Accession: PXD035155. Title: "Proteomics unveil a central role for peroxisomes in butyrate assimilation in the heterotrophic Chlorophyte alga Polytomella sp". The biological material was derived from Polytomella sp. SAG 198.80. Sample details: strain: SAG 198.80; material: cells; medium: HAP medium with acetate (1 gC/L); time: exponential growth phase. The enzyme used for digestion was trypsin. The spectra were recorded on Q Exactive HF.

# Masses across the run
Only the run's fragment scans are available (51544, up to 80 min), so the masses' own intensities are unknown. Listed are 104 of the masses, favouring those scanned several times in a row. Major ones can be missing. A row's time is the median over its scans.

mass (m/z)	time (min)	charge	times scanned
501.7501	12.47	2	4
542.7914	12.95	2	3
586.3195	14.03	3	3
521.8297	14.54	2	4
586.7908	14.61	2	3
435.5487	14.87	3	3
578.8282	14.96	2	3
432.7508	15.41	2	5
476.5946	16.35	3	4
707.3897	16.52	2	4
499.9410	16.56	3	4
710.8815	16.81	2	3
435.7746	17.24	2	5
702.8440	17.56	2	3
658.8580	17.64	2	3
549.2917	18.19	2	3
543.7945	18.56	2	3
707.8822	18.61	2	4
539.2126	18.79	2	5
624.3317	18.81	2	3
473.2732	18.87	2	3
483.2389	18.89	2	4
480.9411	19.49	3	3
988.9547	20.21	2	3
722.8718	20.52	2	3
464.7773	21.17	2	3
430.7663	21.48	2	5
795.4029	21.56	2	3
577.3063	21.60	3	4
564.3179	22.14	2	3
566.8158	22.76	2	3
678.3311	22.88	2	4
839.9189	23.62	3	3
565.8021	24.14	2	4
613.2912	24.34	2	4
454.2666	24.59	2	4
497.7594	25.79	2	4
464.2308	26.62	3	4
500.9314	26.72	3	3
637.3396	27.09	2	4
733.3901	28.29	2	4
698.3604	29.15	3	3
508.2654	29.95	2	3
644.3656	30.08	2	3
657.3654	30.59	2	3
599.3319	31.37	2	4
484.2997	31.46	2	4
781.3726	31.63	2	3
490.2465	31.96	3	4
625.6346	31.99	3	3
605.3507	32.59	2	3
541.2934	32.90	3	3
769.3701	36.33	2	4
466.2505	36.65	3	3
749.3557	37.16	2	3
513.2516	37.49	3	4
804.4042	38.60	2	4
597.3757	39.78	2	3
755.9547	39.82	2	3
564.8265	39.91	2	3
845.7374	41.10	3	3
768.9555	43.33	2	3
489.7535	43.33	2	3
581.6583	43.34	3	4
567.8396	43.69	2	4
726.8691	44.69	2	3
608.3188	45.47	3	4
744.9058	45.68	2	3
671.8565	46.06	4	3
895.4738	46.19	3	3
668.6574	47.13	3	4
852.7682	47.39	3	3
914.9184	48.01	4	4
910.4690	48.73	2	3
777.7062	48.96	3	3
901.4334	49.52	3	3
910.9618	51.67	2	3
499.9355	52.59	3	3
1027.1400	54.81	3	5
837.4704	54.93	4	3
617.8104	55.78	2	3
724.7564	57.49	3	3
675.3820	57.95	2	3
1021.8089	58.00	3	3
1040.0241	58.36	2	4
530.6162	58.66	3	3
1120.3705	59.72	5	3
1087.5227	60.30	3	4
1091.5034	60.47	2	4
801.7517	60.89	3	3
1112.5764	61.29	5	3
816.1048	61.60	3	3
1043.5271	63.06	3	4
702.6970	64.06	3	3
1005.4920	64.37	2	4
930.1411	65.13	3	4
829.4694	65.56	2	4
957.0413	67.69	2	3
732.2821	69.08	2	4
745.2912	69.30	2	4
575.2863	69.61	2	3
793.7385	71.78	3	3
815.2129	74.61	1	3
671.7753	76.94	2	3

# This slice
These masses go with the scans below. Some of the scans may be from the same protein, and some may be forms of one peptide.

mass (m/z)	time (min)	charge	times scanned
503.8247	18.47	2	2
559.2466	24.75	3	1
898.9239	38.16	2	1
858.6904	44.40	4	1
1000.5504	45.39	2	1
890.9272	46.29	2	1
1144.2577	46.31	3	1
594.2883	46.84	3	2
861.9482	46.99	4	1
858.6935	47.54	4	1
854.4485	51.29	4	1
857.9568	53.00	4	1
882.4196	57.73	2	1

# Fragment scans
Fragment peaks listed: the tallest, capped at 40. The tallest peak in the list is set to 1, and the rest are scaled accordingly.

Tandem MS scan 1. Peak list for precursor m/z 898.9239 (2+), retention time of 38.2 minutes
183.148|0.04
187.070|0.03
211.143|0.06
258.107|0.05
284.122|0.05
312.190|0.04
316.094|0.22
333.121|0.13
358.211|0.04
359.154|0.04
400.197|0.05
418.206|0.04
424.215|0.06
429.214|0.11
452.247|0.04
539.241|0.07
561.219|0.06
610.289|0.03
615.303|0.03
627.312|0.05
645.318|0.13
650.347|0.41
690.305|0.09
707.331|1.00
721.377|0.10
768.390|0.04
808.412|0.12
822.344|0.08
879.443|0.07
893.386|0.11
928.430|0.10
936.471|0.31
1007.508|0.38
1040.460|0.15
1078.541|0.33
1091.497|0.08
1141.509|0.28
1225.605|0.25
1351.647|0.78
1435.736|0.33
Suggested sequence: QGM[Oxidation]LPLTFADPADYNK 99%
Protein: Aconitate hydratase (PPAR00522_LOCUS18565, A0A7S0YT76, Polytomella parva)
Ions assigned: {"183.148": "internal LP-CO", "187.070": "internal AD", "211.143": "internal LP", "284.122": "internal ADP", "312.190": "internal PLT", "316.094": "b3-NH3", "333.121": "b3", "424.215": "y3", "539.241": "y4", "645.318": "internal PLTFAD", "690.305": "y6-NH3", "707.331": "y6", "893.386": "y8", "1040.460": "y9", "1141.509": "y10", "1351.647": "y12"}

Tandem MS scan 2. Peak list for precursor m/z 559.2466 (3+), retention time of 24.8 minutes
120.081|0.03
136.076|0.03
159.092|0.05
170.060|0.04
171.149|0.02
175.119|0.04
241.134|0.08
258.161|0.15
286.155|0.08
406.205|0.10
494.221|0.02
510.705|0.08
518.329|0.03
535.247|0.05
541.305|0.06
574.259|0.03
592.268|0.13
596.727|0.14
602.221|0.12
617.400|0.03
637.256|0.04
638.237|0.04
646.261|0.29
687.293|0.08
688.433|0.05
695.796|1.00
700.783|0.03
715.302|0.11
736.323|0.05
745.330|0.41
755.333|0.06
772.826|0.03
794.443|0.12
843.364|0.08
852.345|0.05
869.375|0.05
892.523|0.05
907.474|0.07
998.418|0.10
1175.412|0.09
Suggested sequence: WVVVGDENYGEGSSR with a sodium ion in place of a proton (+21.982 Da); the site is not settled 90%
Protein: Aconitate hydratase (PPAR00522_LOCUS18565, A0A7S0YT76, Polytomella parva)
Ions assigned: {"136.076": "Y immonium", "159.092": "W immonium", "175.119": "y1", "258.161": "a2", "286.155": "b2", "406.205": "y4", "535.247": "y5", "574.259": "y6-H2O", "592.268": "y6", "596.727": "y11²⁺", "637.256": "y12-H2O²⁺", "646.261": "y12²⁺", "695.796": "y13²⁺", "736.323": "y14-H2O²⁺", "745.330": "y14²⁺", "755.333": "y7", "852.345": "y8-NH3", "869.375": "y8", "998.418": "y9", "1175.412": "y11-NH3"}

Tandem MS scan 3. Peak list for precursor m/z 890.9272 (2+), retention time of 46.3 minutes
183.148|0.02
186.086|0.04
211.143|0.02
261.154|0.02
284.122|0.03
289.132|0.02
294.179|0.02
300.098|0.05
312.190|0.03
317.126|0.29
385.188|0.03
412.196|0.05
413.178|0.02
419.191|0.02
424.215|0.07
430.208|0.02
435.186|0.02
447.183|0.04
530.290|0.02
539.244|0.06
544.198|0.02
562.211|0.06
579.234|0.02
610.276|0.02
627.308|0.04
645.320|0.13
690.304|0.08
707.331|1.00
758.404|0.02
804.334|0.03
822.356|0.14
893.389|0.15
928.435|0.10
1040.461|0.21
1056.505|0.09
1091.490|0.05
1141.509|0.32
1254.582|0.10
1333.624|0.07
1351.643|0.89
Compared with scan 1, the neutral mass is about 15.99 Da lighter. Shared peaks include that scan's y3, y4, y6, y8, y9, y10 and y12. Shifted by that mass: that scan's b3 to 317.126.
Suggested sequence: QGMLPLTFADPADYNK 99%
Protein: Aconitate hydratase (PPAR00522_LOCUS18565, A0A7S0YT76, Polytomella parva)
Ions assigned: {"183.148": "internal LP-CO", "186.086": "b2", "211.143": "internal LP", "261.154": "y2", "284.122": "internal ADP", "289.132": "a3", "294.179": "internal PLT-H2O", "300.098": "b3-NH3", "312.190": "internal PLT", "317.126": "b3", "412.196": "b4-H2O", "413.178": "b4-NH3", "424.215": "y3", "430.208": "b4", "435.186": "internal TFAD", "447.183": "internal PADY", "530.290": "internal PLTFA", "539.244": "y4", "610.276": "y5", "645.320": "internal PLTFAD", "690.304": "y6-NH3", "707.331": "y6", "822.356": "y7", "893.389": "y8", "1040.461": "y9", "1056.505": "b10-H2O", "1141.509": "y10", "1254.582": "y11", "1333.624": "y12-H2O", "1351.643": "y12"}

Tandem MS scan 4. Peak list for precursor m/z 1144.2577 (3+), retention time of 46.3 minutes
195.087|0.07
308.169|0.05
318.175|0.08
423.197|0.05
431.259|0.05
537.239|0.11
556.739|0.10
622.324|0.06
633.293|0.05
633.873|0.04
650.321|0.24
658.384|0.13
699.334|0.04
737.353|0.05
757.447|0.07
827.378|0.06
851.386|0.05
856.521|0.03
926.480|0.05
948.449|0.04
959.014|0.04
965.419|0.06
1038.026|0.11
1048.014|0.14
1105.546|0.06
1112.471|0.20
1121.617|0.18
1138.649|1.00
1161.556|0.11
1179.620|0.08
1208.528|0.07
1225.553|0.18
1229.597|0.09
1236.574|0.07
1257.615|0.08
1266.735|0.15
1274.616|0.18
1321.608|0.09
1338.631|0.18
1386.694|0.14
Suggested sequence: GHLDNISNNM[Oxidation]LIGAINIDNEKPNAVVNLLNGK 99%
Protein: Aconitate hydratase (PPAR00522_LOCUS18565, A0A7S0YT76, Polytomella parva)
Ions assigned: {"195.087": "b2", "308.169": "b3", "318.175": "y3", "423.197": "b4", "431.259": "y4", "537.239": "b5", "556.739": "b10²⁺", "622.324": "a6", "633.293": "b6-NH3", "633.873": "y12²⁺", "650.321": "b6", "658.384": "y6", "737.353": "b7", "757.447": "y7", "851.386": "b8", "856.521": "y8", "926.480": "y17²⁺", "1112.471": "b10", "1121.617": "y11-NH3", "1138.649": "y11", "1161.556": "b11-CH4SO", "1208.528": "b11-NH3", "1225.553": "b11", "1266.735": "y12", "1321.608": "b12-NH3", "1338.631": "b12"}

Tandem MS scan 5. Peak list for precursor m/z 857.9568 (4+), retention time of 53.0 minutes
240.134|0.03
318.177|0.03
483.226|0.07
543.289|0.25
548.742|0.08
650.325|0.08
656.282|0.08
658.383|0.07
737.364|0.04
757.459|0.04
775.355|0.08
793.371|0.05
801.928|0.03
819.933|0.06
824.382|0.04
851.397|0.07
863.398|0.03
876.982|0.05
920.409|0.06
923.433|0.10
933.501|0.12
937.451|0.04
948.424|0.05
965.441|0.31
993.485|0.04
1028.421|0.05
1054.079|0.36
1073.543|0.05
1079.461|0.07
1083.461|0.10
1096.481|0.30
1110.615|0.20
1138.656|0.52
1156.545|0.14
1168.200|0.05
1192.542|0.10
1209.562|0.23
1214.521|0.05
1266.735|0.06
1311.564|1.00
Suggested sequence: not identified

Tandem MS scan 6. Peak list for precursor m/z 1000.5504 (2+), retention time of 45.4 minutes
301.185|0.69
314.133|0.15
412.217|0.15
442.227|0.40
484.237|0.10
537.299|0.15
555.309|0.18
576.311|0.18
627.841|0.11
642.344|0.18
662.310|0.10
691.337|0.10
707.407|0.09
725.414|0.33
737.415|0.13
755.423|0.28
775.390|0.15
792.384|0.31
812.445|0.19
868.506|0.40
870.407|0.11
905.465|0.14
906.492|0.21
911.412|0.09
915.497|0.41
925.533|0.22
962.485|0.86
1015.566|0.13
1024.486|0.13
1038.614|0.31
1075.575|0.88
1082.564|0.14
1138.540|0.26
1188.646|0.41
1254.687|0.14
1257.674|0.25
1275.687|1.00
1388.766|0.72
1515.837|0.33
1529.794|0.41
Suggested sequence: VAPTDKLSILGLTDFQPGK 99%
Protein: Aconitate hydratase (PPAR00522_LOCUS18565, A0A7S0YT76, Polytomella parva)
Ions assigned: {"301.185": "y3", "314.133": "internal PTD", "412.217": "y4-NH3", "442.227": "internal PTDK", "484.237": "b5", "555.309": "internal PTDKL", "576.311": "y5", "642.344": "internal PTDKLS", "691.337": "y6", "707.407": "b7-H2O", "725.414": "b7", "792.384": "y7", "812.445": "b8", "905.465": "y8", "906.492": "y17-H2O²⁺", "915.497": "y17²⁺", "925.533": "b9", "962.485": "y9", "1038.614": "b10", "1075.575": "y10", "1188.646": "y11", "1257.674": "y12-H2O", "1275.687": "y12", "1388.766": "y13"}

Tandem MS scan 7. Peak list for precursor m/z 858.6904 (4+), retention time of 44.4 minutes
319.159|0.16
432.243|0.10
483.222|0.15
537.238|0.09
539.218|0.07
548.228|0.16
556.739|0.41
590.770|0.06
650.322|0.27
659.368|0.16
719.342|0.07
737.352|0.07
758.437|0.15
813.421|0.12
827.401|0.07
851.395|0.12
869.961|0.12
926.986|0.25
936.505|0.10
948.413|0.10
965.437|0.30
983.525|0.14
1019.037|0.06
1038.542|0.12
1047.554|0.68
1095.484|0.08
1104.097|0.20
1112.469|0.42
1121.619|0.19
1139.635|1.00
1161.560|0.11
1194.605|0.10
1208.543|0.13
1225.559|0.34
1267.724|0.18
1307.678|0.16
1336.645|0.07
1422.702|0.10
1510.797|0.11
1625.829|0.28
Compared with scan 4, this peptide measures about 0.98 Da heavier. Recurring here: that scan's b5, b6, b7, b8, b10, b10²⁺ and b11. Shifted by that mass: that scan's y3 to 319.159, y4 to 432.243, y6 to 659.368, y7 to 758.437, y11 to 1139.635.
Suggested sequence: GHLDNISNNM[Oxidation]LIGAINIDNEKPNAVVNLLN[Deamidated]GK 95%
Protein: Aconitate hydratase (PPAR00522_LOCUS18565, A0A7S0YT76, Polytomella parva)
Ions assigned: {"319.159": "y3", "432.243": "y4", "483.222": "b9²⁺", "537.238": "b5", "548.228": "b10-NH3²⁺", "556.739": "b10²⁺", "650.322": "b6", "659.368": "y6", "719.342": "b7-H2O", "737.352": "b7", "758.437": "y7", "813.421": "y15²⁺", "851.395": "b8", "869.961": "y16²⁺", "926.986": "y17²⁺", "948.413": "b9-NH3", "965.437": "b9", "983.525": "y18²⁺", "1019.037": "y19²⁺", "1038.542": "b29³⁺", "1047.554": "y20²⁺", "1104.097": "y21²⁺", "1112.469": "b10", "1139.635": "y11", "1161.560": "b11-CH4SO", "1225.559": "b11", "1267.724": "y12", "1625.829": "y15"}

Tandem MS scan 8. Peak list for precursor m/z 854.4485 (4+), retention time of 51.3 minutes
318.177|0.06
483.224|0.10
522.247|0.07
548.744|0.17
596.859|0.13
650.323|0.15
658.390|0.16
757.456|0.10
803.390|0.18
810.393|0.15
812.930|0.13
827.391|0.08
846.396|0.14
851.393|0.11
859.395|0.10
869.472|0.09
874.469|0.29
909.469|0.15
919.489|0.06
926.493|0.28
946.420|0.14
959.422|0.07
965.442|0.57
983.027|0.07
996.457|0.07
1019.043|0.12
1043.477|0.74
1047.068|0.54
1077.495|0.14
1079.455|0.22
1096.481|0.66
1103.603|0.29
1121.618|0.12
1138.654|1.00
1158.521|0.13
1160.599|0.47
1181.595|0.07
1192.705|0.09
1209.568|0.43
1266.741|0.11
Compared with scan 4, the neutral mass is about 15.99 Da lighter. The peaks in common include scan 4's b6, b8, y3, y6, y7, y11, y12 and y17²⁺. Moved by the same mass, divided by the ion's charge: scan 4's b10 to 1096.481, b10²⁺ to 548.744, b11 to 1209.568.
Suggested sequence: GHLDNISNNMLIGAINIDNEKPNAVVNLLNGK 90%
Protein: Aconitate hydratase (PPAR00522_LOCUS18565, A0A7S0YT76, Polytomella parva)
Ions assigned: {"318.177": "y3", "483.224": "b9²⁺", "548.744": "b10²⁺", "650.323": "b6", "658.390": "y6", "757.456": "y7", "812.930": "y15²⁺", "851.393": "b8", "869.472": "y16²⁺", "926.493": "y17²⁺", "965.442": "b9", "983.027": "y18²⁺", "1047.068": "y20²⁺", "1079.455": "b10-NH3", "1096.481": "b10", "1103.603": "y21²⁺", "1121.618": "y11-NH3", "1138.654": "y11", "1209.568": "b11", "1266.741": "y12"}

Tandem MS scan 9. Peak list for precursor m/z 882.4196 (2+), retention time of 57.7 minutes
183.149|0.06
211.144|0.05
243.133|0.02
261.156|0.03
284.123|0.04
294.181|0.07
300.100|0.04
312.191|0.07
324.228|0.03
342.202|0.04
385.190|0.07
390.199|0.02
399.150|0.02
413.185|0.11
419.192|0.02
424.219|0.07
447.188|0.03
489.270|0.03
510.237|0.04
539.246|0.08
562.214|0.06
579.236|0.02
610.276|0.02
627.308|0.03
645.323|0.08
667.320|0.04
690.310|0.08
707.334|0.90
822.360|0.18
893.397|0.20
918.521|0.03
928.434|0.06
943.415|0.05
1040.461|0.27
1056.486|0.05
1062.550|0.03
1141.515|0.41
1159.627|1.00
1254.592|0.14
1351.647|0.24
Relative to scan 3, this peptide measures about 17.02 Da lighter. The peaks in common include that scan's y5, y6, y7, y8, y9, y10, y11 and y12. Moved by the same mass: that scan's b4 to 413.185.
Suggested sequence: [Gln->pyro-Glu]-QGMLPLTFADPADYNK 99%
Protein: Aconitate hydratase (PPAR00522_LOCUS18565, A0A7S0YT76, Polytomella parva)
Ions assigned: {"183.149": "internal LP-CO", "211.144": "internal LP", "261.156": "y2", "284.123": "internal ADP", "294.181": "internal PLT-H2O", "300.100": "b3", "312.191": "internal PLT", "324.228": "internal LPL", "385.190": "a4", "399.150": "internal DPAD", "413.185": "b4", "424.219": "y3", "447.188": "internal PADY", "510.237": "b5", "539.246": "y4", "610.276": "y5", "645.323": "internal PLTFAD", "667.320": "y12-H2O²⁺", "690.310": "y6-NH3", "707.334": "y6", "822.360": "y7", "893.397": "y8", "1040.461": "y9", "1141.515": "y10", "1254.592": "y11", "1351.647": "y12"}

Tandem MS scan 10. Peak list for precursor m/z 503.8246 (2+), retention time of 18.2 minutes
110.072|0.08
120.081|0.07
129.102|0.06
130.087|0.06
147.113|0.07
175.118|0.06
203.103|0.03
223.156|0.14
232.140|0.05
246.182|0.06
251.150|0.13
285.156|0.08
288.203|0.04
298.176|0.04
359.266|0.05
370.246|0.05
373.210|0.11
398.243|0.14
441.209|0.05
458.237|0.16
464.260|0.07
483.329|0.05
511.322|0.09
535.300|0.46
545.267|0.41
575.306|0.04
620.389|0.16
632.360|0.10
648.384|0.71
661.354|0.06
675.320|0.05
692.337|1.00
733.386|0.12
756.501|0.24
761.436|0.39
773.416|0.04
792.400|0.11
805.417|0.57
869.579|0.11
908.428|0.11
Suggested sequence: HLGGVAIIVK 99%
Protein: Aconitate hydratase (PPAR00522_LOCUS18565, A0A7S0YT76, Polytomella parva)
Ions assigned: {"110.072": "H immonium", "129.102": "y1-H2O", "130.087": "y1-NH3", "147.113": "y1", "223.156": "a2", "246.182": "y2", "251.150": "b2", "285.156": "internal GGVA", "359.266": "y3", "464.260": "b5", "535.300": "b6", "620.389": "a7", "648.384": "b7", "756.501": "y8", "869.579": "y9"}

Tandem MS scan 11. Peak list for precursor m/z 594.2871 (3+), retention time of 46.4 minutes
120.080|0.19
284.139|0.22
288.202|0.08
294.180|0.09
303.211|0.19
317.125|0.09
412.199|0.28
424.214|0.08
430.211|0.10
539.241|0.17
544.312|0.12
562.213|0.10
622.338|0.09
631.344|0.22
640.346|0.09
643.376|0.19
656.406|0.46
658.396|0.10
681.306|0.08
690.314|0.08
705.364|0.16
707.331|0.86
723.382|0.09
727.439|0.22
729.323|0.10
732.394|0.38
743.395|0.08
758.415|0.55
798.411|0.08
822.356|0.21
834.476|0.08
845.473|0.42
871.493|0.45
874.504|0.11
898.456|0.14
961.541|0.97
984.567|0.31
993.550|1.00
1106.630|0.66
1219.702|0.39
The same neutral mass as scan 3, at another charge and at about the same time. Recurring here: that scan's b3, b4, y3, y4, y6 and y7.
Suggested sequence: QGMLPLTFADPADYNK 90%
Protein: Aconitate hydratase (PPAR00522_LOCUS18565, A0A7S0YT76, Polytomella parva)
Ions assigned: {"120.080": "F immonium", "317.125": "b3", "412.199": "b4-H2O", "424.214": "y3", "430.211": "b4", "539.241": "y4", "622.338": "b6-H2O", "640.346": "b6", "707.331": "y6", "723.382": "b7-H2O", "822.356": "y7"}

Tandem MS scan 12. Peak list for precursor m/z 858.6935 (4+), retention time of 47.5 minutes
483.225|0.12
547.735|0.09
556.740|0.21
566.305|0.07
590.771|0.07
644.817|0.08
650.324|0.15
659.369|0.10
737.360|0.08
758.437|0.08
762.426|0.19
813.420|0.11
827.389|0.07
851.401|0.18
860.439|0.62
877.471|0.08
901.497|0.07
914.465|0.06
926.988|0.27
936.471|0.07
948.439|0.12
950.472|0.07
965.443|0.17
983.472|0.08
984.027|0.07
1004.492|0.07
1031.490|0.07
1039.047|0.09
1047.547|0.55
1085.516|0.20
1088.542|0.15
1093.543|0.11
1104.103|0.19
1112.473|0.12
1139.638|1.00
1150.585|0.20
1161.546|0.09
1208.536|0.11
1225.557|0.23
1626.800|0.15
Same precursor as scan 7, but 3 min later. Shared peaks include that scan's b11, y6, y7, y11, y15²⁺, y17²⁺, y20²⁺ and y21²⁺.
Suggested sequence: GHLDNISNNM[Oxidation]LIGAINIDNEKPNAVVNLLN[Deamidated]GK 65%; else GHLDNISNNM[Oxidation]LIGAINIDNEKPNAVVN[Deamidated]LLNGK 15%
Protein: Aconitate hydratase (PPAR00522_LOCUS18565, A0A7S0YT76, Polytomella parva)
Ions assigned, taking the likeliest candidate: {"483.225": "b9²⁺", "547.735": "b10-H2O²⁺", "556.740": "b10²⁺", "650.324": "b6", "659.369": "y6", "737.360": "b7", "758.437": "y7", "813.420": "y15²⁺", "851.401": "b8", "926.988": "y17²⁺", "965.443": "b9", "1039.047": "y20-NH3²⁺", "1047.547": "y20²⁺", "1104.103": "y21²⁺", "1112.473": "b10", "1139.638": "y11", "1208.536": "b11-NH3", "1225.557": "b11"}

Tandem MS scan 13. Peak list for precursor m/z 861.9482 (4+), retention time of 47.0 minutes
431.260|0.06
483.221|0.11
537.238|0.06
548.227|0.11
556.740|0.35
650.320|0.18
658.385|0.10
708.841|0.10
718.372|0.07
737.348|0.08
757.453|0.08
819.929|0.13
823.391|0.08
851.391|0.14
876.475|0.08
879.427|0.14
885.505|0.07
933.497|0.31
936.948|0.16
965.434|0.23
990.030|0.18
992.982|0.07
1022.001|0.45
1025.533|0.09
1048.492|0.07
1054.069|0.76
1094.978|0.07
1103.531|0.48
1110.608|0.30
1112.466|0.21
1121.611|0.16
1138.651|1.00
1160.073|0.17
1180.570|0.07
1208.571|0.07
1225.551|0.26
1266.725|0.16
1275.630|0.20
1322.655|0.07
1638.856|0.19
Suggested sequence: no reliable match

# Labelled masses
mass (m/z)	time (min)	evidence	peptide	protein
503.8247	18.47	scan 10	HLGGVAIIVK	Aconitate hydratase (A0A7S0YT76)
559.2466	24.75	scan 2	WVVVGDENYGEGSSR with a sodium ion in place of a proton (+21.982 Da); the site is not settled	Aconitate hydratase (A0A7S0YT76)
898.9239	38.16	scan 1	QGM[Oxidation]LPLTFADPADYNK	Aconitate hydratase (A0A7S0YT76)
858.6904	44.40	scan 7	GHLDNISNNM[Oxidation]LIGAINIDNEKPNAVVNLLN[Deamidated]GK	Aconitate hydratase (A0A7S0YT76)
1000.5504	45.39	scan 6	VAPTDKLSILGLTDFQPGK	Aconitate hydratase (A0A7S0YT76)
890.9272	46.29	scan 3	QGMLPLTFADPADYNK	Aconitate hydratase (A0A7S0YT76)
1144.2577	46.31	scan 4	GHLDNISNNM[Oxidation]LIGAINIDNEKPNAVVNLLNGK	Aconitate hydratase (A0A7S0YT76)
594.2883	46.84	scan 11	QGMLPLTFADPADYNK	Aconitate hydratase (A0A7S0YT76)
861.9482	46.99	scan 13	unassigned	-
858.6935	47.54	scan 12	GHLDNISNNM[Oxidation]LIGAINIDNEKPNAVVNLLN[Deamidated]GK (site uncertain)	Aconitate hydratase (A0A7S0YT76)
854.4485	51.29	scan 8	GHLDNISNNMLIGAINIDNEKPNAVVNLLNGK	Aconitate hydratase (A0A7S0YT76)
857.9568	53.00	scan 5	unassigned	-
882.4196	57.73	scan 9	[Gln->pyro-Glu]-QGMLPLTFADPADYNK	Aconitate hydratase (A0A7S0YT76)

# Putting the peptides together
- Scans 1, 2, 3, 4, 6, 7, 8, 9, 10, 11 and 12: 5 peptides of Aconitate hydratase (PPAR00522_LOCUS18565, A0A7S0YT76, Polytomella parva). These scans cover residues 256-287, 305-319, 328-337 and 350-384 of its 433 residues.